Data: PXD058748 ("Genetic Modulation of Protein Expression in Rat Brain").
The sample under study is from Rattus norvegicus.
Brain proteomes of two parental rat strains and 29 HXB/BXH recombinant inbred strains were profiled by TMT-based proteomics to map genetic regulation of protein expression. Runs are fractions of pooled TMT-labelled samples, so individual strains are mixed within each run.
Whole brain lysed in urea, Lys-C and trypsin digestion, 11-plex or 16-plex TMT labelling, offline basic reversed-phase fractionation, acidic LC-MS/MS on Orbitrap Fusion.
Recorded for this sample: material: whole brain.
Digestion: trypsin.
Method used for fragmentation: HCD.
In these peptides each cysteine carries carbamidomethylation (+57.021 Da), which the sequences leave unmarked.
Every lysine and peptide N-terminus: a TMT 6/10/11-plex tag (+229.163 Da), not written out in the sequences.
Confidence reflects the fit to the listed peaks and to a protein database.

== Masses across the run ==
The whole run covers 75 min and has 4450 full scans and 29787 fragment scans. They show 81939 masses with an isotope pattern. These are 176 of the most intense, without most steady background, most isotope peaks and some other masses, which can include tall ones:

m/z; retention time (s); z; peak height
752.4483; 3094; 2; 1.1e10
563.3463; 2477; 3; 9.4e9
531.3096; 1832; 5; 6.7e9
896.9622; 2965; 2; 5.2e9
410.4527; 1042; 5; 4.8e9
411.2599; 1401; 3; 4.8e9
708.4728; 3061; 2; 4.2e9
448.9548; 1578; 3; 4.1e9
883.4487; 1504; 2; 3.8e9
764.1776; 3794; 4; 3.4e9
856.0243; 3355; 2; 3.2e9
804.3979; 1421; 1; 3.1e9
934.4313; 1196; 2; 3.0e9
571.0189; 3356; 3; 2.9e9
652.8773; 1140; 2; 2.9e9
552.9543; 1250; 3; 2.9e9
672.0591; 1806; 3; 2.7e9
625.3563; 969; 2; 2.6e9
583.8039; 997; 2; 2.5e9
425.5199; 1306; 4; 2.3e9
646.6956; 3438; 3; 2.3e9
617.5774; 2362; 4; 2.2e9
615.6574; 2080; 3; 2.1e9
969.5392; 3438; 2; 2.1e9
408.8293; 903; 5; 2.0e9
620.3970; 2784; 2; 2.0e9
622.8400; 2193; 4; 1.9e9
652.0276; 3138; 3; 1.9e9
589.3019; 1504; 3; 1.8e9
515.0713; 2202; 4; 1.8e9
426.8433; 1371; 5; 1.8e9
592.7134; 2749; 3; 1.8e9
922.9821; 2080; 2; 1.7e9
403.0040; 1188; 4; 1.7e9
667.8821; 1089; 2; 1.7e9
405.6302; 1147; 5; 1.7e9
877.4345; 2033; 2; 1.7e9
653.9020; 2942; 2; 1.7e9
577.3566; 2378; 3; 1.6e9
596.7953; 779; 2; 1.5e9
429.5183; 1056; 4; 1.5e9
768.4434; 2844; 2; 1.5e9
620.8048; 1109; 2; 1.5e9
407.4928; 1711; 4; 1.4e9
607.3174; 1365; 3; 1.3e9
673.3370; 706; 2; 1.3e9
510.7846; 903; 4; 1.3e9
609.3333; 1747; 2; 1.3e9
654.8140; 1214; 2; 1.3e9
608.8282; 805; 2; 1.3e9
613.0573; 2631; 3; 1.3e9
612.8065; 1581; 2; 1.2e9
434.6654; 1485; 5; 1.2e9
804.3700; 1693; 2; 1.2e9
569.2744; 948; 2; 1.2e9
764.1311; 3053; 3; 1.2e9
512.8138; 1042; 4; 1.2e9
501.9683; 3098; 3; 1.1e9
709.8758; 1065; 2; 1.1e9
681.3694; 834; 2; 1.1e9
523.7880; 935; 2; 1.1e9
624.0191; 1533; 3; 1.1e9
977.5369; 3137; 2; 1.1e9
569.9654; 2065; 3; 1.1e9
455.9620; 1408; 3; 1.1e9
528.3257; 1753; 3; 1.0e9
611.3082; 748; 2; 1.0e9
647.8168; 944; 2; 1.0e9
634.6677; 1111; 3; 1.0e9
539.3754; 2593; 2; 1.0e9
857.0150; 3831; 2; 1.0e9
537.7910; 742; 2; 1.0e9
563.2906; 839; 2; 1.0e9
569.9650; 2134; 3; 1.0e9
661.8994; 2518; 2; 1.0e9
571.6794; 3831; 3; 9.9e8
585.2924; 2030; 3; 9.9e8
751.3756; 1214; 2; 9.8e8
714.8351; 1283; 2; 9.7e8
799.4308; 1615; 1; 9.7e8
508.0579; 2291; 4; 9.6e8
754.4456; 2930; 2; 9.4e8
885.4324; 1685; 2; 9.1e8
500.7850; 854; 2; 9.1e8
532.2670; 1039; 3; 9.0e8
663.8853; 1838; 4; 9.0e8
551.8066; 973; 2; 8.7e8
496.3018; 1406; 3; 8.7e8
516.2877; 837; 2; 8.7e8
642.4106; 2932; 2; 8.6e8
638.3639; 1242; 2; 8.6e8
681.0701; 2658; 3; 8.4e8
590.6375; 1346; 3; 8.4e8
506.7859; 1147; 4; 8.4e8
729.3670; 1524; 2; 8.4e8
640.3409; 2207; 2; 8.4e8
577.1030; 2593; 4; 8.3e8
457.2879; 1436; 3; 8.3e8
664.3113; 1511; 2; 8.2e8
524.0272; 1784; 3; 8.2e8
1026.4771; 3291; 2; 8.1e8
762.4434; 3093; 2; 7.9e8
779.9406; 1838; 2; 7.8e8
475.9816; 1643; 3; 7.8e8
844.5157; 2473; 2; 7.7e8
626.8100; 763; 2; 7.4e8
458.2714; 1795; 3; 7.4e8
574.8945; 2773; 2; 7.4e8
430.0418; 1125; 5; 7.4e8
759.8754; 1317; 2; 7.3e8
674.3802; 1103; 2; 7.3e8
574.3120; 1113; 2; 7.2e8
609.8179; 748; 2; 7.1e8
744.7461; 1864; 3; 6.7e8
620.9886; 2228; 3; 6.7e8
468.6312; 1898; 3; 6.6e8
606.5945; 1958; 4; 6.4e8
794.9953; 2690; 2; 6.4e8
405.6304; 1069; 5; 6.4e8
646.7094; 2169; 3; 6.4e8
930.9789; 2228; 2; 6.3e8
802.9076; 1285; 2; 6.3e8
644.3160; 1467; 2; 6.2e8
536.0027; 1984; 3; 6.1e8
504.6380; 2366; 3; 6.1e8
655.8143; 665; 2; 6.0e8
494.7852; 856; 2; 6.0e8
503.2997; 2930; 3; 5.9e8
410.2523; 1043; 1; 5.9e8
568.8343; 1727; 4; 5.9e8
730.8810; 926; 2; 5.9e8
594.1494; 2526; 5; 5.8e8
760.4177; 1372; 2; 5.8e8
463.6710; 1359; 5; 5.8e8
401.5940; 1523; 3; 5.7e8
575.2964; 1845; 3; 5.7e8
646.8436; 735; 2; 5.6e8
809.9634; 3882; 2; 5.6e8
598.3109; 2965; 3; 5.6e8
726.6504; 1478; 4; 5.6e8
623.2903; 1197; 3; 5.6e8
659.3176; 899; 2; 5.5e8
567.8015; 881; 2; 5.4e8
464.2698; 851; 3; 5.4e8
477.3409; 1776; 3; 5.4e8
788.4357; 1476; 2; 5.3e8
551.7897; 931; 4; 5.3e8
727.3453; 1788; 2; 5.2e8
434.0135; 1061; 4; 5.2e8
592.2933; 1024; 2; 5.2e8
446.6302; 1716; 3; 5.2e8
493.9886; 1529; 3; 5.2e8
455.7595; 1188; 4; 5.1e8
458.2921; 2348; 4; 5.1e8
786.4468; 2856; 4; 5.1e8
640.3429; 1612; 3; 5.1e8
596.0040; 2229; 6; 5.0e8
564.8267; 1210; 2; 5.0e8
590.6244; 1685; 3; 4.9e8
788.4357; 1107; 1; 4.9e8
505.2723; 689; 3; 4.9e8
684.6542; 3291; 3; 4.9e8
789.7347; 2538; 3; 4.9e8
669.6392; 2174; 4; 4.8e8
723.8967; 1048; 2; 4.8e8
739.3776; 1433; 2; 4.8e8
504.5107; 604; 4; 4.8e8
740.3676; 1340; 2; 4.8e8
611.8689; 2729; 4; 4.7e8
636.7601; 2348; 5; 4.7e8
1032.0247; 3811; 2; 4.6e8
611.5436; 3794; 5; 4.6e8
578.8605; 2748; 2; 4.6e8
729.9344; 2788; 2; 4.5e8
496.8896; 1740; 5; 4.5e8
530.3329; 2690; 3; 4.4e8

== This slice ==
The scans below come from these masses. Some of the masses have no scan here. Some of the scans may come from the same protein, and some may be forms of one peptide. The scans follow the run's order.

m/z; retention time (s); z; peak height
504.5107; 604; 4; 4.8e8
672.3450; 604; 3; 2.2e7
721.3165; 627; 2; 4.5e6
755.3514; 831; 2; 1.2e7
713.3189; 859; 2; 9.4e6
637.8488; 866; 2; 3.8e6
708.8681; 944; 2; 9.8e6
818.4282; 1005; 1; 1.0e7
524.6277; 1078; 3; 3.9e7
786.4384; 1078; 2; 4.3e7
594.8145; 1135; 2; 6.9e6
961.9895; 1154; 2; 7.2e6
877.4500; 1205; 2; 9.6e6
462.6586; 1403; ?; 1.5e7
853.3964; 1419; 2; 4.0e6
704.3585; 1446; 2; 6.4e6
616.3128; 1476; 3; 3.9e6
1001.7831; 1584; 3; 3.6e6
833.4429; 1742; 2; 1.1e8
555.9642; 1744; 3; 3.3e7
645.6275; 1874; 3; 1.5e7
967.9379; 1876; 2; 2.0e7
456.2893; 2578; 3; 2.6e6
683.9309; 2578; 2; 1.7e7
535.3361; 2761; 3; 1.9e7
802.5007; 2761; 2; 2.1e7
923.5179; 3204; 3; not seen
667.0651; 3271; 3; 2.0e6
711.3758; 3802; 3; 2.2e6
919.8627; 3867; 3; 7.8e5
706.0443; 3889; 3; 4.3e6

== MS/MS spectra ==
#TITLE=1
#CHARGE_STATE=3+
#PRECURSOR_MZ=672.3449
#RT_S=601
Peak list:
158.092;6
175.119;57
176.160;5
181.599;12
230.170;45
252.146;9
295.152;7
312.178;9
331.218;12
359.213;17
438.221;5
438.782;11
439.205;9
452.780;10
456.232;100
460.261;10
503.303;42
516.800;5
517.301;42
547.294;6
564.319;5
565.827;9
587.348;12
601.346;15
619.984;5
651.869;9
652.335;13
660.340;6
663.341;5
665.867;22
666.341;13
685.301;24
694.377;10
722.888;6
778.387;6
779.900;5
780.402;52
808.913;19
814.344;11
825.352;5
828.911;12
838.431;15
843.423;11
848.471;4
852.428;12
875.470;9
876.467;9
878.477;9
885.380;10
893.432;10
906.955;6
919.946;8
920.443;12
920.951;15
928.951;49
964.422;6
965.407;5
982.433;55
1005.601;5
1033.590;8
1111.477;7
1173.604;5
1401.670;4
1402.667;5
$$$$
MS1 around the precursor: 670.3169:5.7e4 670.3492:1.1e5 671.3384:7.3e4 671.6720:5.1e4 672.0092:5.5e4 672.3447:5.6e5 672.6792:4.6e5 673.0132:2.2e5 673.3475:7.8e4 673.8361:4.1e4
Likeliest peptide: ETSKEPAEGGDGSHR 99%
From: Vesicle amine transport 1-like (Vat1l, M0R3N4)
Fragment matches:
  175.119 y1 +R
  312.178 y2 +H
  456.232 y4 +GS
  685.301 y7 +GGD
  814.344 y8 +E
  885.380 y9 +A
  982.433 y10 +P
  1111.477 y11 +E
  778.387 y13²⁺ +SK
  828.911 y14²⁺ +T
  359.213 b1 +E
  460.261 b2 +T
  547.294 b3 +S
  452.780 b4²⁺ +K
  1033.590 b5 +E
  517.301 b5²⁺
  565.827 b6²⁺ +P
  601.346 b7²⁺ +A
  665.867 b8²⁺ +E
  694.377 b9²⁺ +G
  722.888 b10²⁺ +G
  780.402 b11²⁺ +D
  808.913 b12²⁺ +G
  852.428 b13²⁺ +S
  920.951 b14²⁺ +H
  158.092 y1-NH3
  295.152 y2-NH3
  438.221 y4-H2O
  439.205 y4-NH3
  964.422 y10-H2O
  965.407 y10-NH3
  843.423 b13-H2O²⁺
  331.218 a1
  1005.601 a5
  666.341 parent-H2O³⁺
  230.170 whole tag

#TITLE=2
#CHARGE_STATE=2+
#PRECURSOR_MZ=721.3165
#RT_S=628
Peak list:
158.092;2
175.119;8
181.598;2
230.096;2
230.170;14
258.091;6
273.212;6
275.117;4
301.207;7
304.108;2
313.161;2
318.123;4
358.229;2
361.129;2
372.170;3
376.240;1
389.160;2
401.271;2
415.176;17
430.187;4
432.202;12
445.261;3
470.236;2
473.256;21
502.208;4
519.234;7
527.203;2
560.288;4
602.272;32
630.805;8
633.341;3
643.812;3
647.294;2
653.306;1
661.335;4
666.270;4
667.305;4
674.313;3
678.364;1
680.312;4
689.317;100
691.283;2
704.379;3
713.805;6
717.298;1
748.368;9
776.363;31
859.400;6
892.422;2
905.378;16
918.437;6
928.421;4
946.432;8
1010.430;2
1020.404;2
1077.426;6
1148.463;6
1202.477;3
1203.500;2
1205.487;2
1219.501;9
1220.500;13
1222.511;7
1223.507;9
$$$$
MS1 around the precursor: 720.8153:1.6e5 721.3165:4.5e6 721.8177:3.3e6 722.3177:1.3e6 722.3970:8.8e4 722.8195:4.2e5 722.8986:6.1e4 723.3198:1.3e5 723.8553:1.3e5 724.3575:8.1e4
Likeliest peptide: AGDSTDM(+15.99)SPCR 99%
From: Ras-specific guanine nucleotide-releasing factor 2 (Rasgrf2, Q99JE4)
Fragment matches:
  175.119 y1 +R
  432.202 y3 +PC
  519.234 y4 +S
  666.270 y5 +M(+15.99)
  301.207 b1 +A
  358.229 b2 +G
  473.256 b3 +D
  560.288 b4 +S
  661.335 b5 +T
  776.363 b6 +D
  1010.430 b8 +M(+15.99)S
  158.092 y1-NH3
  318.123 y2-NH3
  415.176 y3-NH3
  502.208 y4-NH3
  602.272 y5-CH4SO
  717.298 y6-CH4SO
  905.378 y8-CH4SO
  1020.404 y9-CH4SO
  1077.426 y10-CH4SO
  859.400 b7-CH4SO
  946.432 b8-CH4SO
  273.212 a1
  445.261 a3
  633.341 a5
  748.368 a6
  689.317 parent-CH4SO²⁺
  230.170 whole tag

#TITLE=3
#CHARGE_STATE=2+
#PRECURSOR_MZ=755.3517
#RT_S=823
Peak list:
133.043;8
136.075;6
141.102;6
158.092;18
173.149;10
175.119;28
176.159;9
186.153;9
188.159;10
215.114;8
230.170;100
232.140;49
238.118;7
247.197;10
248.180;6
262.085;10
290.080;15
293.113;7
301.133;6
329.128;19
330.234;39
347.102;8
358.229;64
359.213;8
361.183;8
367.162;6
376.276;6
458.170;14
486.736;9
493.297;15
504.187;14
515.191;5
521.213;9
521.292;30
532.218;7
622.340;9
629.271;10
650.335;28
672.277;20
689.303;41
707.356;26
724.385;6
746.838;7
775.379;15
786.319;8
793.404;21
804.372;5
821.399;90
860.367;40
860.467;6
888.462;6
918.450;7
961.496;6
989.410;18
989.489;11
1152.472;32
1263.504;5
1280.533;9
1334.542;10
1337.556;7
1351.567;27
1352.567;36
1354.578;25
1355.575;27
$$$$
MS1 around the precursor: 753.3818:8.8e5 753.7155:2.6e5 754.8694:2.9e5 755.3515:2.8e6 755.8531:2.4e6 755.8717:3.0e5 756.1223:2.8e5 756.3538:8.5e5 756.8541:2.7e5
Likeliest peptide: QYEGNPACEGR 99%
From: Ras-specific guanine nucleotide-releasing factor 2 (Rasgrf2, Q99JE4)
Fragment matches:
  175.119 y1 +R
  232.140 y2 +G
  361.183 y3 +E
  521.213 y4 +C
  689.303 y6 +PA
  860.367 y8 +GN
  989.410 y9 +E
  1152.472 y10 +Y
  358.229 b1 +Q
  521.292 b2 +Y
  650.335 b3 +E
  707.356 b4 +G
  821.399 b5 +N
  918.450 b6 +P
  989.489 b7 +A
  158.092 y1-NH3
  215.114 y2-NH3
  504.187 y4-NH3
  672.277 y6-NH3
  786.319 y7-NH3
  804.372 b5-NH3
  330.234 a1
  493.297 a2
  622.340 a3
  793.404 a5
  961.496 a7
  746.838 parent-NH3²⁺
  262.085 internal-CE-CO
  290.080 internal-CE
  293.113 internal-YE
  329.128 internal-PAC
  347.102 internal-CEG
  458.170 internal-PACE
  515.191 internal-PACEG
  133.043 imm C(cam)
  136.075 imm Y
  230.170 whole tag

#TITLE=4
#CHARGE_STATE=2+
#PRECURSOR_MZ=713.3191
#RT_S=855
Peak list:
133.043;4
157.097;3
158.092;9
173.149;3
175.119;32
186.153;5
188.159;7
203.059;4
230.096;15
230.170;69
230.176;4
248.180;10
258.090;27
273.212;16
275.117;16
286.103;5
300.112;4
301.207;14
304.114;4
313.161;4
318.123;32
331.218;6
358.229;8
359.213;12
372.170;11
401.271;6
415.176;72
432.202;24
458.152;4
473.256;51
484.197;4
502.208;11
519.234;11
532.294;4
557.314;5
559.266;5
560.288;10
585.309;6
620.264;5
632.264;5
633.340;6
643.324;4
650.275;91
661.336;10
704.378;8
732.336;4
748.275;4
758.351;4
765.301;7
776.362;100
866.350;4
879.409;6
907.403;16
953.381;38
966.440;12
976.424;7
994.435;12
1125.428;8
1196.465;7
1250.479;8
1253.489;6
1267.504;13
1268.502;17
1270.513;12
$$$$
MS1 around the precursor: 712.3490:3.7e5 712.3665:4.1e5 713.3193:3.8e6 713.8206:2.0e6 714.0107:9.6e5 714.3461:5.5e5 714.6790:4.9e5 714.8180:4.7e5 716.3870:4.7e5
Relative to scan 2, this peptide measures about 15.99 Da lighter. The peaks in common include scan 2's b2, b3, b4, b5, b6, y1, y3 and y4. Shifted by that mass: that scan's b8 to 994.435, y5 to 650.275.
Likeliest peptide: AGDSTDMSPCR 99%
From: Ras-specific guanine nucleotide-releasing factor 2 (Rasgrf2, Q99JE4)
Fragment matches:
  175.119 y1 +R
  432.202 y3 +PC
  519.234 y4 +S
  650.275 y5 +M
  765.301 y6 +D
  866.350 y7 +T
  953.381 y8 +S
  1125.428 y10 +GD
  301.207 b1 +A
  358.229 b2 +G
  473.256 b3 +D
  560.288 b4 +S
  661.336 b5 +T
  776.362 b6 +D
  907.403 b7 +M
  994.435 b8 +S
  158.092 y1-NH3
  318.123 y2-NH3
  415.176 y3-NH3
  502.208 y4-NH3
  632.264 y5-H2O
  748.275 y6-NH3
  643.324 b5-H2O
  758.351 b6-H2O
  976.424 b8-H2O
  273.212 a1
  532.294 a4
  633.340 a5
  879.409 a7
  966.440 a8
  230.096 internal-PC-CO
  258.090 internal-PC
  286.103 internal-DST-H2O
  304.114 internal-DST
  133.043 imm C(cam)
  230.170 whole tag

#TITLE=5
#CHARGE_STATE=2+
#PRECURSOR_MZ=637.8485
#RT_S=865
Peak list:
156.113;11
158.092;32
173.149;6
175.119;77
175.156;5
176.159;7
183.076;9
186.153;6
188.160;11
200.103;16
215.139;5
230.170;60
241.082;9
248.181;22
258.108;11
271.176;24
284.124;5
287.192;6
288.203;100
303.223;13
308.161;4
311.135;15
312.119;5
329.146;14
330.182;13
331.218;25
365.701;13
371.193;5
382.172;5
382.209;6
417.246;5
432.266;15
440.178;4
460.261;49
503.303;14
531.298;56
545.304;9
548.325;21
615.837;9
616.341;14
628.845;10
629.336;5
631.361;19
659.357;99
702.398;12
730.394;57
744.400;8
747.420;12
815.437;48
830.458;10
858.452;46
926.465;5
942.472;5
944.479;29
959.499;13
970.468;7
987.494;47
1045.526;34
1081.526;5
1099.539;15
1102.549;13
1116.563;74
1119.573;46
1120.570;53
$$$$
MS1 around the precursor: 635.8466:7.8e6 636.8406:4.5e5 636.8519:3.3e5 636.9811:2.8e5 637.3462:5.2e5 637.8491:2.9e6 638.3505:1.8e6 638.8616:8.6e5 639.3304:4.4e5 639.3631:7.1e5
Likeliest peptide: TEAQAQELR 99%
From: FYVE and coiled-coil domain-containing protein 1 (Fyco1, D3Z9D2)
Fragment matches:
  175.119 y1 +R
  288.203 y2 +L
  417.246 y3 +E
  545.304 y4 +Q
  616.341 y5 +A
  744.400 y6 +Q
  815.437 y7 +A
  944.479 y8 +E
  331.218 b1 +T
  460.261 b2 +E
  531.298 b3 +A
  659.357 b4 +Q
  730.394 b5 +A
  858.452 b6 +Q
  987.494 b7 +E
  158.092 y1-NH3
  271.176 y2-NH3
  926.465 y8-H2O
  970.468 b7-NH3
  303.223 a1
  432.266 a2
  503.303 a3
  631.361 a4
  702.398 a5
  830.458 a6
  959.499 a7
  628.845 parent-H2O²⁺
  629.336 parent-NH3²⁺
  200.103 internal-AQ
  258.108 internal-QE
  311.135 internal-EAQ-H2O
  329.146 internal-EAQ
  371.193 internal-QEL
  230.170 whole tag

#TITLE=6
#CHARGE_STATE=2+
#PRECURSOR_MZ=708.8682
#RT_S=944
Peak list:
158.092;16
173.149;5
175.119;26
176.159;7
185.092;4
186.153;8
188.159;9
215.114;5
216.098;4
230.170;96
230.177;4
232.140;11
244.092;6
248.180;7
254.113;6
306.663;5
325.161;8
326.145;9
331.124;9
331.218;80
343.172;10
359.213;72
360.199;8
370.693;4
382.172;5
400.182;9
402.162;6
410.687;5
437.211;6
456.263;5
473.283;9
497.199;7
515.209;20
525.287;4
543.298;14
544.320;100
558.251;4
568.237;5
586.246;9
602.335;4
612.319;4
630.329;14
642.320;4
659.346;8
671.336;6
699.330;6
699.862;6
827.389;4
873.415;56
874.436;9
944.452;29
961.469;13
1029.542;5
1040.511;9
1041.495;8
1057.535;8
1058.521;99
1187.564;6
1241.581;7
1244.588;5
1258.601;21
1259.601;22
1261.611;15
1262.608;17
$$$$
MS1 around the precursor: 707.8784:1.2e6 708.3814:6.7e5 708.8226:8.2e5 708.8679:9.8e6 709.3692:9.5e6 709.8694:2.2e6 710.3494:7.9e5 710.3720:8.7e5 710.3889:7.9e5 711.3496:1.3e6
Likeliest peptide: EPSSQDALQGR 99%
From: Inactive tyrosine-protein kinase 7 (Ptk7, A0A8I6ALM9)
Fragment matches:
  175.119 y1 +R
  232.140 y2 +G
  360.199 y3 +Q
  473.283 y4 +L
  544.320 y5 +A
  659.346 y6 +D
  874.436 y8 +SQ
  961.469 y9 +S
  1058.521 y10 +P
  359.213 b1 +E
  456.263 b2 +P
  543.298 b3 +S
  630.329 b4 +S
  873.415 b6 +QD
  944.452 b7 +A
  1057.535 b8 +L
  158.092 y1-NH3
  215.114 y2-NH3
  343.172 y3-NH3
  642.320 y6-NH3
  1041.495 y10-NH3
  525.287 b3-H2O
  612.319 b4-H2O
  1040.511 b8-NH3
  331.218 a1
  602.335 a4
  1029.542 a8
  699.862 parent-H2O²⁺
  185.092 internal-PS
  216.098 internal-SQ
  244.092 internal-QD
  331.124 internal-SQD
  400.182 internal-PSSQ
  402.162 internal-SQDA
  515.209 internal-PSSQD
  586.246 internal-PSSQDA
  230.170 whole tag

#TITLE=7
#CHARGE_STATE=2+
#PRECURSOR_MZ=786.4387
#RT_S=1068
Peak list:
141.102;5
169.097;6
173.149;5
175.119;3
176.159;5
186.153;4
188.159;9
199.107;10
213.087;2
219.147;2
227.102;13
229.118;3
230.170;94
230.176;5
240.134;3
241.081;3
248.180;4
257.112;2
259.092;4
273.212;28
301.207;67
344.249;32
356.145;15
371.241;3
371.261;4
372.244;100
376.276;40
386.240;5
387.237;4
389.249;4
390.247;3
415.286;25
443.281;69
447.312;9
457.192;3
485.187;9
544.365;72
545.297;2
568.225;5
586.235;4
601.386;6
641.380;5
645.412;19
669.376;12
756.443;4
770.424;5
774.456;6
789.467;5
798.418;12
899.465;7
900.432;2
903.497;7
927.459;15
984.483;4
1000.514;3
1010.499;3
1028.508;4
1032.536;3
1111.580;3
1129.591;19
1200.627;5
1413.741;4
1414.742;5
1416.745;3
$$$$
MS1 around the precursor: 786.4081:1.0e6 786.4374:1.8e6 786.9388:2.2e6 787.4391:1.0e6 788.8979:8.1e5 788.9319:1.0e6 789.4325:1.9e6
Likeliest peptide: AAAPEEETPAK 99%
From: Neurofilament heavy polypeptide (Nefh, P16884)
Fragment matches:
  376.276 y1 +K
  447.312 y2 +A
  544.365 y3 +P
  645.412 y4 +T
  774.456 y5 +E
  903.497 y6 +E
  1032.536 y7 +E
  1129.591 y8 +P
  1200.627 y9 +A
  301.207 b1 +A
  372.244 b2 +A
  443.281 b3 +A
  669.376 b5 +PE
  798.418 b6 +E
  927.459 b7 +E
  1028.508 b8 +T
  756.443 y5-H2O
  1111.580 y8-H2O
  1010.499 b8-H2O
  273.212 a1
  344.249 a2
  415.286 a3
  641.380 a5
  770.424 a6
  899.465 a7
  1000.514 a8
  141.102 internal-AP-CO
  169.097 internal-AP
  199.107 internal-TP
  227.102 internal-PE
  240.134 internal-AAP
  241.081 internal-EE-H2O
  259.092 internal-EE
  356.145 internal-PEE
  457.192 internal-EETP
  485.187 internal-PEEE
  586.235 internal-PEEET
  230.170 whole tag

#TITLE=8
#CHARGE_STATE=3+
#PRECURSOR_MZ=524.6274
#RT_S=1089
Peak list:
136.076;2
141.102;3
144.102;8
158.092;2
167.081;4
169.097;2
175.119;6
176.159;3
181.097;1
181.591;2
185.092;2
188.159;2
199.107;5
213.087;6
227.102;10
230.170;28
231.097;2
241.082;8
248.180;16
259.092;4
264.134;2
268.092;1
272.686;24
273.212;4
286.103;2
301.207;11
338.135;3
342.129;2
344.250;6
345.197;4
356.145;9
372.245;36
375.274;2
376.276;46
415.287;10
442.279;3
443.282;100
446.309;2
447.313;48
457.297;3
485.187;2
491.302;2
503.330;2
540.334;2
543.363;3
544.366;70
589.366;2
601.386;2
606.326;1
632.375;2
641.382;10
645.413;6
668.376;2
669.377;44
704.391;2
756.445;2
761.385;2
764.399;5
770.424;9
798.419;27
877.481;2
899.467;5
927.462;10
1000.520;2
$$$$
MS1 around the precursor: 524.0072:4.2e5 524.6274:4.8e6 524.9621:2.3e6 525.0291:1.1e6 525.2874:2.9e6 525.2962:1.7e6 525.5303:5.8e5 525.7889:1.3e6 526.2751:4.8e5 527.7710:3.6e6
Same neutral mass as scan 7, at another charge and at about the same time. Recurring here: that scan's b3, b5, b6, b7, y1, y2, y3 and y4.
Likeliest peptide: AAAPEEETPAK 99%
From: Neurofilament heavy polypeptide (Nefh, P16884)
Fragment matches:
  376.276 y1 +K
  447.313 y2 +A
  544.366 y3 +P
  272.686 y3²⁺
  645.413 y4 +T
  301.207 b1 +A
  372.245 b2 +A
  443.282 b3 +A
  540.334 b4 +P
  669.377 b5 +E
  798.419 b6 +E
  927.462 b7 +E
  756.445 y5-H2O
  273.212 a1
  344.250 a2
  415.287 a3
  641.382 a5
  770.424 a6
  899.467 a7
  141.102 internal-AP-CO
  169.097 internal-AP
  181.097 internal-TP-H2O
  199.107 internal-TP
  213.087 internal-ET-H2O
  227.102 internal-PE
  231.097 internal-ET
  241.082 internal-EE-H2O
  259.092 internal-EE
  338.135 internal-PEE-H2O
  356.145 internal-PEE
  485.187 internal-PEEE
  230.170 whole tag

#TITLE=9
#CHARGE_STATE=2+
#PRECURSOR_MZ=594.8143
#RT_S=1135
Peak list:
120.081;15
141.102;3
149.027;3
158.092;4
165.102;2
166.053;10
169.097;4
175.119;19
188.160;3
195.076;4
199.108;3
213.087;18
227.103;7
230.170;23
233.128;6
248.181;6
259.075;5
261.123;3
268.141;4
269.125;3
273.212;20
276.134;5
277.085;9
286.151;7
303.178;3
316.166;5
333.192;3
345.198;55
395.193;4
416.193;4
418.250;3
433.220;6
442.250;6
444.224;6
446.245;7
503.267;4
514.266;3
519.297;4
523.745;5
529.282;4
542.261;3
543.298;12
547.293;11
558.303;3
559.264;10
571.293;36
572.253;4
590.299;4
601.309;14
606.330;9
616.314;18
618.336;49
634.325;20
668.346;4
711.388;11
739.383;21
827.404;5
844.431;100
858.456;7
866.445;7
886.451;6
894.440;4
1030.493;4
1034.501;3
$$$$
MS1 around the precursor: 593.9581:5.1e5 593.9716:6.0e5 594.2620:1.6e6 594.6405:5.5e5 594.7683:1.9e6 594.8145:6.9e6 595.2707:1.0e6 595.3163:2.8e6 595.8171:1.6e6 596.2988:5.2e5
Likeliest peptide: DPEPAFQR 99%
From: SLIT-ROBO Rho GTPase-activating protein 2 (Srgap2, D4A208)
Fragment matches:
  175.119 y1 +R
  303.178 y2 +Q
  618.336 y5 +PAF
  844.431 y7 +PE
  345.198 b1 +D
  442.250 b2 +P
  571.293 b3 +E
  668.346 b4 +P
  739.383 b5 +A
  886.451 b6 +F
  158.092 y1-NH3
  286.151 y2-NH3
  433.220 y3-NH3
  601.309 y5-NH3
  827.404 y7-NH3
  543.298 a3
  711.388 a5
  858.456 a6
  141.102 internal-PA-CO
  169.097 internal-PA
  199.108 internal-PE-CO
  227.103 internal-PE
  276.134 internal-FQ
  316.166 internal-PAF
  395.193 internal-PEPA
  444.224 internal-PAFQ
  542.261 internal-PEPAF
  120.081 imm F
  230.170 whole tag

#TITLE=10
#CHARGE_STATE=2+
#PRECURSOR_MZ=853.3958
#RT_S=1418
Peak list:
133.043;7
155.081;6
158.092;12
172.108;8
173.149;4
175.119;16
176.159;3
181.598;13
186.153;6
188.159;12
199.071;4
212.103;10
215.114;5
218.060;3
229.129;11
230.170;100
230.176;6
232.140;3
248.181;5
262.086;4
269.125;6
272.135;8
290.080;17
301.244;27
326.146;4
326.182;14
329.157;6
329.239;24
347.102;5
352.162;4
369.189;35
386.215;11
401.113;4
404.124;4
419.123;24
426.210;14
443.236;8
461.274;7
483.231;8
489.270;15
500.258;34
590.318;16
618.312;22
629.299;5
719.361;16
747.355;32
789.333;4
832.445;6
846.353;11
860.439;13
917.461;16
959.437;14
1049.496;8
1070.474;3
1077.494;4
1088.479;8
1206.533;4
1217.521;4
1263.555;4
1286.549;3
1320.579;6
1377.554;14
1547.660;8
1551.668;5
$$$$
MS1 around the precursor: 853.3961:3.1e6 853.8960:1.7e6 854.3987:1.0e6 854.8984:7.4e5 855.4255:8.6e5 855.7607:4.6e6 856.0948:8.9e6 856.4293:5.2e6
Likeliest peptide: VCEELGCEGGPGGR 99%
From: ATP-dependent RNA helicase DHX29 (Dhx29, D3ZHW0)
Fragment matches:
  175.119 y1 +R
  232.140 y2 +G
  386.215 y4 +PG
  443.236 y5 +G
  500.258 y6 +G
  629.299 y7 +E
  789.333 y8 +C
  846.353 y9 +G
  959.437 y10 +L
  1088.479 y11 +E
  1217.521 y12 +E
  1377.554 y13 +C
  329.239 b1 +V
  489.270 b2 +C
  618.312 b3 +E
  747.355 b4 +E
  860.439 b5 +L
  917.461 b6 +G
  1077.494 b7 +C
  1206.533 b8 +E
  1263.555 b9 +G
  1320.579 b10 +G
  158.092 y1-NH3
  215.114 y2-NH3
  272.135 y3-NH3
  369.189 y4-NH3
  426.210 y5-NH3
  483.231 y6-NH3
  1070.474 y11-H2O
  301.244 a1
  461.274 a2
  590.318 a3
  719.361 a4
  832.445 a5
  1049.496 a7
  155.081 internal-GP
  212.103 internal-GGP
  218.060 internal-GC
  262.086 internal-CE-CO
  269.125 internal-GGPG
  290.080 internal-CE
  347.102 internal-GCE
  401.113 internal-CEE-H2O
  404.124 internal-GCEG
  419.123 internal-CEE
  133.043 imm C(cam)
  230.170 whole tag

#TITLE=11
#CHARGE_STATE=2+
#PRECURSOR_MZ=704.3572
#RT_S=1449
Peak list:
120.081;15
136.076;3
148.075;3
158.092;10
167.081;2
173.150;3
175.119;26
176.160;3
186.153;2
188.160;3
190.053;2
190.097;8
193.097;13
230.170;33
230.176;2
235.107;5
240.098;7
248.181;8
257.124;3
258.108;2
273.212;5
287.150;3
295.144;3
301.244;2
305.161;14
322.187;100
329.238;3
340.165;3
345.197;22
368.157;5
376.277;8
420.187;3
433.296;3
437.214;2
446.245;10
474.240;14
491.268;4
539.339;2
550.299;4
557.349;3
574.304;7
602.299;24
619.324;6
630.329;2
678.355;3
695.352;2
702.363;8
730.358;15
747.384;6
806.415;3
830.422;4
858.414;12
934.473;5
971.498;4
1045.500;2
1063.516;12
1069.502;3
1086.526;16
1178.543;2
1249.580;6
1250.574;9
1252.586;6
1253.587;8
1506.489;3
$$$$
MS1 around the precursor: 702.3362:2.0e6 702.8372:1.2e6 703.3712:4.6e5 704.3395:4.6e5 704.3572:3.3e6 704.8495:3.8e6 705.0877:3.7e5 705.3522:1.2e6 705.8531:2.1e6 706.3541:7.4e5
Likeliest peptide: DEQQQLDFR 99%
From: Inactive tyrosine-protein kinase 7 (Ptk7, A0A8I6ALM9)
Fragment matches:
  175.119 y1 +R
  322.187 y2 +F
  437.214 y3 +D
  550.299 y4 +L
  678.355 y5 +Q
  806.415 y6 +Q
  934.473 y7 +Q
  1063.516 y8 +E
  345.197 b1 +D
  474.240 b2 +E
  602.299 b3 +Q
  730.358 b4 +Q
  858.414 b5 +Q
  971.498 b6 +L
  1086.526 b7 +D
  158.092 y1-NH3
  305.161 y2-NH3
  420.187 y3-NH3
  1045.500 y8-H2O
  1069.502 b7-NH3
  446.245 a2
  574.304 a3
  702.363 a4
  830.422 a5
  695.352 parent-H2O²⁺
  240.098 internal-EQ-H2O
  257.124 internal-QQ
  258.108 internal-EQ
  120.081 imm F
  230.170 whole tag

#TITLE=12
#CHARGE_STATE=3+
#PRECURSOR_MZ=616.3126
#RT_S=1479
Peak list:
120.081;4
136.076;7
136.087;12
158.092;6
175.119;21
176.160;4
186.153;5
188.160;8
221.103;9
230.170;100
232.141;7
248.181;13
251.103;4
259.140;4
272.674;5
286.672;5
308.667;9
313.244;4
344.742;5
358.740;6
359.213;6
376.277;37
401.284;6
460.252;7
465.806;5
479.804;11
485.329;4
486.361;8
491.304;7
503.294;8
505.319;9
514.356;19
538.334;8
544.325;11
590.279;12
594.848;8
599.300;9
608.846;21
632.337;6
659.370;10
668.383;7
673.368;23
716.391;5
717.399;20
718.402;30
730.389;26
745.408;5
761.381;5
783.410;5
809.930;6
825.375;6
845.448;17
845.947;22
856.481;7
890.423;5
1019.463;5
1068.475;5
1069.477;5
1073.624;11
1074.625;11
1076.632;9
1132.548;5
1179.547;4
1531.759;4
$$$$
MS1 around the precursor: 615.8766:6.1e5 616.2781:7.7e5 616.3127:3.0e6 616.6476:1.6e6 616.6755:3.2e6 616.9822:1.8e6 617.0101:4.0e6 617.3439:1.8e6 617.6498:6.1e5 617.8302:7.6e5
Likeliest peptide: DRDFTAEDYEK 90%
From: Inositol hexakisphosphate and diphosphoinositol-pentakisphosphate kinase (Ppip5k2, A0ABK0LQY2)
Fragment matches:
  376.277 y1 +K
  505.319 y2 +E
  668.383 y3 +Y
  783.410 y4 +D
  308.667 b3²⁺ +DRD
  1179.547 b8
  590.279 b8²⁺
  599.300 b3-NH3
  120.081 imm F
  136.076 imm Y
  230.170 whole tag
Probable co-eluting peptide: EKLEEEENLTR, 3+, precursor 616.68. Ions: y1 175.119, y4 503.294, y5 632.337, y6 761.381, y7 890.423, y8 1019.463, y9 1132.548

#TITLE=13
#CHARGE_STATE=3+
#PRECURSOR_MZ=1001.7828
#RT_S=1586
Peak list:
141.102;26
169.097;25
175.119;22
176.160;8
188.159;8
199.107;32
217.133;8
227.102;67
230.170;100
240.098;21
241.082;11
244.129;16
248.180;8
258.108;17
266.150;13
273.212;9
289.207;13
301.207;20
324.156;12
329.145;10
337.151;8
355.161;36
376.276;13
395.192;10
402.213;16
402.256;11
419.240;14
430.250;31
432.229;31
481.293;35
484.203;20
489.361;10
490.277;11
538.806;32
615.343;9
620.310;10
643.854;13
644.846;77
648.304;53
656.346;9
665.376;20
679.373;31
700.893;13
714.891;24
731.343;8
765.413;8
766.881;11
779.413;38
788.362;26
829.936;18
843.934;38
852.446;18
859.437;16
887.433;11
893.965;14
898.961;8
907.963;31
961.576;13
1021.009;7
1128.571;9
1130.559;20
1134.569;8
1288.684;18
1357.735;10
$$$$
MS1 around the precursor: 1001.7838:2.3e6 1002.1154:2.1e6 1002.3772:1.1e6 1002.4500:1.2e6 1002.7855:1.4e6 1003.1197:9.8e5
Likeliest peptide: SDTDM(+15.99)GVCSGTDEDPDDKNAPFR 90%
From: WD repeat-containing protein 44 (Wdr44, Q9R037)
Fragment matches:
  175.119 y1 +R
  419.240 y3 +PF
  490.277 y4 +A
  961.576 y6 +KN
  481.293 y6²⁺
  538.806 y7²⁺ +D
  1288.684 y9 +PD
  644.846 y9²⁺
  766.881 y11²⁺ +ED
  432.229 b2 +SD
  648.304 b4 +TD
  402.213 y3-NH3
  731.343 b5-CH4SO
  788.362 b6-CH4SO
  887.433 b7-CH4SO
  289.207 a1
  620.310 a4
  230.170 whole tag

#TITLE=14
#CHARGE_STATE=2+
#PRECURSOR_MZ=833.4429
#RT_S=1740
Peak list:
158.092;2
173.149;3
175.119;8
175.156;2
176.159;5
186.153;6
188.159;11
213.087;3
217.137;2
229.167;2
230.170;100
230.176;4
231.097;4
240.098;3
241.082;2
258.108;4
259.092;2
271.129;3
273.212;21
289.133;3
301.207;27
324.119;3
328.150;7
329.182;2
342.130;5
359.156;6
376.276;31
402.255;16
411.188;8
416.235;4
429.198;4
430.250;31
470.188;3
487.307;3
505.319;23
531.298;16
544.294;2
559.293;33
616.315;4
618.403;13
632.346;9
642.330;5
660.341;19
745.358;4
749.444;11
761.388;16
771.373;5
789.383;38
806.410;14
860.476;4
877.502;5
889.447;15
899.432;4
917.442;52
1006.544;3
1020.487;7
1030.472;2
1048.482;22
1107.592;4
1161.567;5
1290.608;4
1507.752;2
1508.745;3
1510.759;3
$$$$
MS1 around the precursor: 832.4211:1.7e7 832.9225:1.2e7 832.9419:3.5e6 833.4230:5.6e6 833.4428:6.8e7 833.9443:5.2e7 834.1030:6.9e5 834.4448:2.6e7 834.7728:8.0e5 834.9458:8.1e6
Likeliest peptide: AEETEQMIEK 99%
From: Vesicle amine transport 1-like (Vat1l, M0R3N4)
Fragment matches:
  376.276 y1 +K
  505.319 y2 +E
  618.403 y3 +I
  749.444 y4 +M
  877.502 y5 +Q
  1006.544 y6 +E
  1107.592 y7 +T
  301.207 b1 +A
  430.250 b2 +E
  559.293 b3 +E
  660.341 b4 +T
  789.383 b5 +E
  917.442 b6 +Q
  1048.482 b7 +M
  1161.567 b8 +I
  1290.608 b9 +E
  487.307 y2-H2O
  860.476 y5-NH3
  642.330 b4-H2O
  771.373 b5-H2O
  899.432 b6-H2O
  1030.472 b7-H2O
  273.212 a1
  402.255 a2
  531.298 a3
  632.346 a4
  761.388 a5
  889.447 a6
  1020.487 a7
  213.087 internal-ET-H2O
  231.097 internal-ET
  240.098 internal-EQ-H2O
  241.082 internal-EE-H2O
  258.108 internal-EQ
  259.092 internal-EE
  359.156 internal-TEQ
  230.170 whole tag

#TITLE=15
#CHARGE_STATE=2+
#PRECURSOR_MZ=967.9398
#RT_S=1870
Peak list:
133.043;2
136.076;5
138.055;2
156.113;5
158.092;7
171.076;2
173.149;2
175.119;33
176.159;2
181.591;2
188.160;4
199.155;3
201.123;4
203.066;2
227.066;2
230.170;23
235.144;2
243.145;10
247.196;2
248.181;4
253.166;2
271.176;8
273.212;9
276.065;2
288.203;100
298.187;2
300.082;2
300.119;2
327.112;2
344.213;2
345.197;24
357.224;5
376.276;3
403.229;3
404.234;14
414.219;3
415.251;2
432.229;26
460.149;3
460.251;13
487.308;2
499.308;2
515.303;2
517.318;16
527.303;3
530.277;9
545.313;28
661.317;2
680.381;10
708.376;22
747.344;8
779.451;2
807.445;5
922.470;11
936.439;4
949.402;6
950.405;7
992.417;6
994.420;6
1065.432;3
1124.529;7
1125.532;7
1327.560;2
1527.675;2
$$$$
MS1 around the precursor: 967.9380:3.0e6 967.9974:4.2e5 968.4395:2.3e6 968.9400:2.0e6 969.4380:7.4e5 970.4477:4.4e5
Likeliest peptide: DSLYVDSDCTM(+15.99)DIR 99%
From: Profilin-2 (Pfn2, Q9EPC6)
Fragment matches:
  175.119 y1 +R
  288.203 y2 +I
  403.229 y3 +D
  345.197 b1 +D
  432.229 b2 +S
  545.313 b3 +L
  708.376 b4 +Y
  807.445 b5 +V
  922.470 b6 +D
  1124.529 b8 +SD
  158.092 y1-NH3
  271.176 y2-NH3
  747.344 y6-CH4SO
  949.402 y8-CH4SO
  414.219 b2-H2O
  527.303 b3-H2O
  404.234 a2
  517.318 a3
  680.381 a4
  779.451 a5
  201.123 internal-SL
  203.066 internal-DS
  276.065 internal-DC
  133.043 imm C(cam)
  136.076 imm Y
  230.170 whole tag
  950.405 y8-CH4SO M+1
  1125.532 b8 M+1

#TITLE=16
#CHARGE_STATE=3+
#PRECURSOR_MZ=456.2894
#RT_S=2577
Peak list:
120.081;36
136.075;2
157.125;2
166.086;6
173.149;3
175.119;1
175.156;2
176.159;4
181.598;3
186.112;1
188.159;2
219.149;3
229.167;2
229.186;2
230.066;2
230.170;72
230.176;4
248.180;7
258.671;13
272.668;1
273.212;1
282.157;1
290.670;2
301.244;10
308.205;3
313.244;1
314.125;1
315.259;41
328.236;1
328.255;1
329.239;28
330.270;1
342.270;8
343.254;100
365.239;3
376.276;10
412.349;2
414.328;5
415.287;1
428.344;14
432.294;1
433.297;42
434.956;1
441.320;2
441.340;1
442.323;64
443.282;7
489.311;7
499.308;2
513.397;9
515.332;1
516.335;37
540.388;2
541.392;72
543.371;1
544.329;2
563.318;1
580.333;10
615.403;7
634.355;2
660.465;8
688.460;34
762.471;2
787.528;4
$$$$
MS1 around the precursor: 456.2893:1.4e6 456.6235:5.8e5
Likeliest peptide: VLVFVM(+15.99)GK 99%
From: Profilin-2 (Pfn2, Q9EPC6)
Fragment matches:
  376.276 y1 +K
  433.297 y2 +G
  580.333 y3 +M(+15.99)
  290.670 y3²⁺
  329.239 b1 +V
  442.323 b2 +L
  541.392 b3 +V
  688.460 b4 +F
  787.528 b5 +V
  415.287 y2-H2O
  516.335 y3-CH4SO
  258.671 y3-CH4SO²⁺
  282.157 y3-NH3²⁺
  615.403 y4-CH4SO
  762.471 y5-CH4SO
  301.244 a1
  414.328 a2
  513.397 a3
  660.465 a4
  434.956 parent-CH4SO³⁺
  120.081 imm F
  230.170 whole tag

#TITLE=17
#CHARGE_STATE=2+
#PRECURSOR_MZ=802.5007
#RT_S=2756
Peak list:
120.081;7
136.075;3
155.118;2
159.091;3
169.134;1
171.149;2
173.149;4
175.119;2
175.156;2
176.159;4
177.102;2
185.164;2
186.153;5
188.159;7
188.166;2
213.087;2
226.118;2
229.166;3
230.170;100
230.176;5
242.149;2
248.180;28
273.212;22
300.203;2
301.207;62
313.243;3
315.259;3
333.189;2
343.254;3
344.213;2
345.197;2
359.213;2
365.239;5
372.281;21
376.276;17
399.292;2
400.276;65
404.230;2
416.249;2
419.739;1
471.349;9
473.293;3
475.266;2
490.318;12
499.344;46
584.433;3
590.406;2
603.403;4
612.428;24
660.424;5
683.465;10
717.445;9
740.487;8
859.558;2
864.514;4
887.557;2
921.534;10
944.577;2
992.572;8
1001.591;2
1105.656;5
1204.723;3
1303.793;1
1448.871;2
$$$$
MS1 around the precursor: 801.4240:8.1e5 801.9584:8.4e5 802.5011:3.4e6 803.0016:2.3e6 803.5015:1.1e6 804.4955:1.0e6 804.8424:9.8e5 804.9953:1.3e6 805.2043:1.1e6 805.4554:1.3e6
Likeliest peptide: AVVLAGFGGLNK 99%
From: Vesicle amine transport 1-like (Vat1l, M0R3N4)
Fragment matches:
  376.276 y1 +K
  490.318 y2 +N
  603.403 y3 +L
  660.424 y4 +G
  717.445 y5 +G
  864.514 y6 +F
  921.534 y7 +G
  992.572 y8 +A
  1105.656 y9 +L
  1204.723 y10 +V
  1303.793 y11 +V
  301.207 b1 +A
  400.276 b2 +V
  499.344 b3 +V
  612.428 b4 +L
  683.465 b5 +A
  740.487 b6 +G
  887.557 b7 +F
  944.577 b8 +G
  1001.591 b9 +G
  473.293 y2-NH3
  273.212 a1
  372.281 a2
  471.349 a3
  584.433 a4
  859.558 a7
  242.149 internal-LAG
  120.081 imm F
  230.170 whole tag

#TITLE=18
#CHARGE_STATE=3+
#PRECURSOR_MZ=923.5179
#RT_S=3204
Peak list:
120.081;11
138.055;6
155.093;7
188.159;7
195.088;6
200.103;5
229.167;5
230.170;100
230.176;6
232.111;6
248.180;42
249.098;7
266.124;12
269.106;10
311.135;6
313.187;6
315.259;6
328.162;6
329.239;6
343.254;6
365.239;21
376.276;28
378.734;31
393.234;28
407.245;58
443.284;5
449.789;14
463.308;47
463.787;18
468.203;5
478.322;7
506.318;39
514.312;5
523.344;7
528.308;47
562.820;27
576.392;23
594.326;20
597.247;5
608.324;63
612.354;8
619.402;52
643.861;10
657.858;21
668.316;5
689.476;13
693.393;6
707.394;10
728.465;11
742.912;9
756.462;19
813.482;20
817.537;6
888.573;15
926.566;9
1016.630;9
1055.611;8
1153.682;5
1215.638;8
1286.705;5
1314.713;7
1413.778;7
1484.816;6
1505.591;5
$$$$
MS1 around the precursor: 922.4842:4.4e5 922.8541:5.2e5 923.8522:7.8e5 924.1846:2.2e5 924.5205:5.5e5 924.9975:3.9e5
Likeliest peptide: YLLHGLECVVAMHQAQLISK 99%
From: Eukaryotic translation initiation factor 5 (Eif5, Q07205)
Fragment matches:
  376.276 y1 +K
  463.308 y2 +S
  576.392 y3 +I
  689.476 y4 +L
  817.537 y5 +Q
  888.573 y6 +A
  1016.630 y7 +Q
  1153.682 y8 +H
  393.234 b1 +Y
  506.318 b2 +L
  619.402 b3 +L
  756.462 b4 +H
  378.734 b4²⁺
  813.482 b5 +G
  407.245 b5²⁺
  926.566 b6 +L
  463.787 b6²⁺
  1055.611 b7 +E
  528.308 b7²⁺
  1215.638 b8 +C
  608.324 b8²⁺
  1314.713 b9 +V
  657.858 b9²⁺
  1413.778 b10 +V
  707.394 b10²⁺
  1484.816 b11 +A
  742.912 b11²⁺
  365.239 a1
  478.322 a2
  728.465 a4
  195.088 internal-HG
  200.103 internal-QA
  266.124 internal-HQ
  269.106 internal-MH
  313.187 internal-AQL
  328.162 internal-QAQ
  468.203 internal-AMHQ
  230.170 whole tag

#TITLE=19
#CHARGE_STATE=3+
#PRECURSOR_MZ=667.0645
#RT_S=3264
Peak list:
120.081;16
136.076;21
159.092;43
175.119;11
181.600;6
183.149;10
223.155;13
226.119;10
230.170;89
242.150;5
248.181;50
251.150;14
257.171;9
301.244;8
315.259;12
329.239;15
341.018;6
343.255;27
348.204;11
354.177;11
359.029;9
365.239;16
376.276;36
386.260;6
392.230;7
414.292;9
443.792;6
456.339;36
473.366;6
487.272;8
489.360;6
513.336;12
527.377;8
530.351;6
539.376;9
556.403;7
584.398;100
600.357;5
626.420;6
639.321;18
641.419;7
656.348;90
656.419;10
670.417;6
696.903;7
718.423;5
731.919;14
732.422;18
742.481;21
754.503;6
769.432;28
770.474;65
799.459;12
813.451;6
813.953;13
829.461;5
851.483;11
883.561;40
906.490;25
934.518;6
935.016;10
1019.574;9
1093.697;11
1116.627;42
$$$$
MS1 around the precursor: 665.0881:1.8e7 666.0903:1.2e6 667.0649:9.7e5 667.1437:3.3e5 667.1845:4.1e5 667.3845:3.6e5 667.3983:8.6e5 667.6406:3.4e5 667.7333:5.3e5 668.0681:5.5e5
Likeliest peptide: LIQWLPLHLPQQQR 99%
From: Acyl-CoA dehydrogenase family, member 10 (Acad10, A0ABZ3NNP8)
Fragment matches:
  175.119 y1 +R
  656.348 y5
  769.432 y6 +L
  906.490 y7 +H
  1019.574 y8 +L
  1116.627 y9 +P
  343.255 b1 +L
  456.339 b2 +I
  584.398 b3 +Q
  770.474 b4 +W
  883.561 b5 +L
  1093.697 b7 +PL
  639.321 y5-NH3
  315.259 a1
  556.403 a3
  742.481 a4
  223.155 internal-LH-CO
  226.119 internal-PQ
  242.150 internal-IQ
  251.150 internal-LH
  348.204 internal-PLH
  354.177 internal-PQQ
  159.092 imm W
  230.170 whole tag

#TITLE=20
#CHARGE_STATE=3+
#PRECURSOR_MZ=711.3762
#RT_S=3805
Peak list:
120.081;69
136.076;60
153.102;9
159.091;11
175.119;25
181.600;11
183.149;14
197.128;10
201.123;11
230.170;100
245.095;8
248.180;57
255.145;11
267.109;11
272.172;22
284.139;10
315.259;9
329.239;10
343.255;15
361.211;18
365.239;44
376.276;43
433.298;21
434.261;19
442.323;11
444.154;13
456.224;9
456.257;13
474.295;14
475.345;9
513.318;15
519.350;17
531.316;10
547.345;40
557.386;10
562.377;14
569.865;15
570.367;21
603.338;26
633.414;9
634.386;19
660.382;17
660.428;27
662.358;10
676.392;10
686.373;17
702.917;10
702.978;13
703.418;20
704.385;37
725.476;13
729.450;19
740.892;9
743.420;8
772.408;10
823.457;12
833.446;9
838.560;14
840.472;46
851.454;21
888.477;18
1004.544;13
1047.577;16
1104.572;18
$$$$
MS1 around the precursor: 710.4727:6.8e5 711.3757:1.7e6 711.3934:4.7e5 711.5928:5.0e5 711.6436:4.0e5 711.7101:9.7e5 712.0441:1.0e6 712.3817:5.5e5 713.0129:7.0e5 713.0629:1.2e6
Likeliest peptide: MLETFLTYPM(+15.99)FQIPR 99%
From: Ras-specific guanine nucleotide-releasing factor 2 (Rasgrf2, Q99JE4)
Fragment matches:
  175.119 y1 +R
  272.172 y2 +P
  513.318 y4 +QI
  660.382 y5 +F
  361.211 b1 +M
  474.295 b2 +L
  603.338 b3 +E
  704.385 b4 +T
  851.454 b5 +F
  255.145 y2-NH3
  743.420 y6-CH4SO
  840.472 y7-CH4SO
  686.373 b4-H2O
  833.446 b5-H2O
  1047.577 b7-H2O
  676.392 a4
  823.457 a5
  120.081 imm F
  136.076 imm Y
  230.170 whole tag

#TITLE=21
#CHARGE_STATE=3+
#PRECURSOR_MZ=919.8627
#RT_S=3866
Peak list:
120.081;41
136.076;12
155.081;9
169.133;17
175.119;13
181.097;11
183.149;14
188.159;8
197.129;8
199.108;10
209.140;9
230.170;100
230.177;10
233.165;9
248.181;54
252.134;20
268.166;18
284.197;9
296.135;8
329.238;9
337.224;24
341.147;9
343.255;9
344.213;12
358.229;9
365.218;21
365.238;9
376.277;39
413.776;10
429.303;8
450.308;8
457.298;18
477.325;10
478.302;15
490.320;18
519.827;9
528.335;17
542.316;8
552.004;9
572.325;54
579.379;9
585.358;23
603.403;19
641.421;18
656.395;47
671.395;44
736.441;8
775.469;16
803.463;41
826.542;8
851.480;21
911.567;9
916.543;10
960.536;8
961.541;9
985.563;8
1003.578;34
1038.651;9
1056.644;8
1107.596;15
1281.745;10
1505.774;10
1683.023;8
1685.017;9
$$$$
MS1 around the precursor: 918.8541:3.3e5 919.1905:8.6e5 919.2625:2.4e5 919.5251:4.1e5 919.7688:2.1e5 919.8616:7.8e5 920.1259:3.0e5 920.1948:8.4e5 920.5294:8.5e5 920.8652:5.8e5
Likeliest peptide: VGAAGAFLSPPGLLAVFGGQDLNK 99%
From: Multiple epidermal growth factor-like domains protein 8 (Megf8, Q9QYP0)
Fragment matches:
  376.277 y1 +K
  490.320 y2 +N
  603.403 y3 +L
  960.536 y7
  1107.596 y8 +F
  329.238 b1 +V
  457.298 b3 +GA
  528.335 b4 +A
  585.358 b5 +G
  656.395 b6 +A
  803.463 b7 +F
  916.543 b8 +L
  1003.578 b9 +S
  985.563 b9-H2O
  429.303 a3
  775.469 a7
  252.134 internal-PPG
  268.166 internal-PGL
  284.197 internal-GLL
  365.218 internal-PPGL
  478.302 internal-PPGLL
  120.081 imm F
  230.170 whole tag
  961.541 y7 M+1

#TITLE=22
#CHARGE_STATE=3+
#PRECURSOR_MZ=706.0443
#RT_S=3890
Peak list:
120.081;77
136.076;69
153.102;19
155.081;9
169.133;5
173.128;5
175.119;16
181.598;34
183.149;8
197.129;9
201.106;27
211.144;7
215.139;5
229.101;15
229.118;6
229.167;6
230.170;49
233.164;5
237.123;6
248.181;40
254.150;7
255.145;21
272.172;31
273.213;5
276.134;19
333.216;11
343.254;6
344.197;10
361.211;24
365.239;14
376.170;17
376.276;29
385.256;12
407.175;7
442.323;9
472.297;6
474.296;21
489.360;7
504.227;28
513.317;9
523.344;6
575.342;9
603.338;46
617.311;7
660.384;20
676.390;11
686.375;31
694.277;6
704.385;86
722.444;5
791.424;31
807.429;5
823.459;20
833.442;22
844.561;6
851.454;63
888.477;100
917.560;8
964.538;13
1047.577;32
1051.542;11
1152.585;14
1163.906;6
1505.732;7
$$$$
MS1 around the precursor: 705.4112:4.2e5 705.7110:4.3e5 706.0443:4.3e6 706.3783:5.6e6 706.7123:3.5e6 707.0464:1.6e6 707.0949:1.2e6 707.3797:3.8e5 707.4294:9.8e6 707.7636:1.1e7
Against scan 20, this peptide measures about 16.00 Da lighter. Recurring here: scan 20's b2, b3, b4, b5, y1, y2, y4 and y5.
Likeliest peptide: MLETFLTYPMFQIPR 99%
From: Ras-specific guanine nucleotide-releasing factor 2 (Rasgrf2, Q99JE4)
Fragment matches:
  175.119 y1 +R
  272.172 y2 +P
  385.256 y3 +I
  513.317 y4 +Q
  660.384 y5 +F
  791.424 y6 +M
  888.477 y7 +P
  1051.542 y8 +Y
  1152.585 y9 +T
  361.211 b1 +M
  474.296 b2 +L
  603.338 b3 +E
  704.385 b4 +T
  851.454 b5 +F
  964.538 b6 +L
  255.145 y2-NH3
  686.375 b4-H2O
  833.442 b5-H2O
  1047.577 b7-H2O
  333.216 a1
  575.342 a3
  676.390 a4
  823.459 a5
  183.149 internal-IP-CO
  197.129 internal-LT-H2O
  201.106 internal-PM-CO
  211.144 internal-IP
  215.139 internal-LT
  229.101 internal-PM
  276.134 internal-FQ
  376.170 internal-PMF
  407.175 internal-MFQ
  504.227 internal-PMFQ
  617.311 internal-PMFQI
  120.081 imm F
  136.076 imm Y
  230.170 whole tag

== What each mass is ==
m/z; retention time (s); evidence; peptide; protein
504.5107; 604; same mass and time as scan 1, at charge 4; ETSKEPAEGGDGSHR; Vat1l
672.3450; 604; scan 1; ETSKEPAEGGDGSHR; Vat1l
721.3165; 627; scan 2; AGDSTDM(+15.99)SPCR; Rasgrf2
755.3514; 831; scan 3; QYEGNPACEGR; Rasgrf2
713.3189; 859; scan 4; AGDSTDMSPCR; Rasgrf2
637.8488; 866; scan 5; TEAQAQELR; Fyco1
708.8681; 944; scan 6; EPSSQDALQGR; Ptk7
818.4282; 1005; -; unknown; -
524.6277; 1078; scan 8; AAAPEEETPAK; Nefh
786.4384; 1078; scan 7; AAAPEEETPAK; Nefh
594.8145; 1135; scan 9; DPEPAFQR; Srgap2
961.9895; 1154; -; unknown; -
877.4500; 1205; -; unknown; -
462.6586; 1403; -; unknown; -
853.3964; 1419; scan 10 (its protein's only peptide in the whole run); VCEELGCEGGPGGR; Dhx29 (rests on one peptide)
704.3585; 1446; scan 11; DEQQQLDFR; Ptk7
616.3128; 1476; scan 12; DRDFTAEDYEK; Ppip5k2
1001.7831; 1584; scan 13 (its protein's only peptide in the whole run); SDTDM(+15.99)GVCSGTDEDPDDKNAPFR; Wdr44 (rests on one peptide)
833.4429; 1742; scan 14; AEETEQMIEK; Vat1l
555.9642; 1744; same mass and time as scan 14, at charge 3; AEETEQMIEK; Vat1l
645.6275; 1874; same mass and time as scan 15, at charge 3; DSLYVDSDCTM(+15.99)DIR; Pfn2
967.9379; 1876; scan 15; DSLYVDSDCTM(+15.99)DIR; Pfn2
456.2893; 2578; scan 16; VLVFVM(+15.99)GK; Pfn2
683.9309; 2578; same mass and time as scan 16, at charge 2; VLVFVM(+15.99)GK; Pfn2
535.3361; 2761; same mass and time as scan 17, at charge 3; AVVLAGFGGLNK; Vat1l
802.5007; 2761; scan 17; AVVLAGFGGLNK; Vat1l
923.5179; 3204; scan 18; YLLHGLECVVAMHQAQLISK; Eif5
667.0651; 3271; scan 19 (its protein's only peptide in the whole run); LIQWLPLHLPQQQR; Acad10 (rests on one peptide)
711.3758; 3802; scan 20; MLETFLTYPM(+15.99)FQIPR; Rasgrf2
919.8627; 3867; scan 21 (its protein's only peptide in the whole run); VGAAGAFLSPPGLLAVFGGQDLNK; Megf8 (rests on one peptide)
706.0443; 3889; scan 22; MLETFLTYPMFQIPR; Rasgrf2

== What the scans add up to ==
- Scans 1, 14 and 17: 3 peptides of Vesicle amine transport 1-like (Vat1l, M0R3N4). These scans cover residues 9-33 and 42-53 of its 417 residues.
- Scans 2, 3, 4, 20 and 22: 3 peptides of Ras-specific guanine nucleotide-releasing factor 2 (Rasgrf2, Q99JE4). These scans cover residues 365-390 and 794-804 of its 1190 residues.
- Scans 6 and 11: 2 peptides of Inactive tyrosine-protein kinase 7 (Ptk7, A0A8I6ALM9). These scans cover residues 46-56 and 845-853 of its 1079 residues.
- Scans 15 and 16: 2 peptides of Profilin-2 (Pfn2, Q9EPC6). These scans cover residues 76-89 and 109-116 of its 140 residues.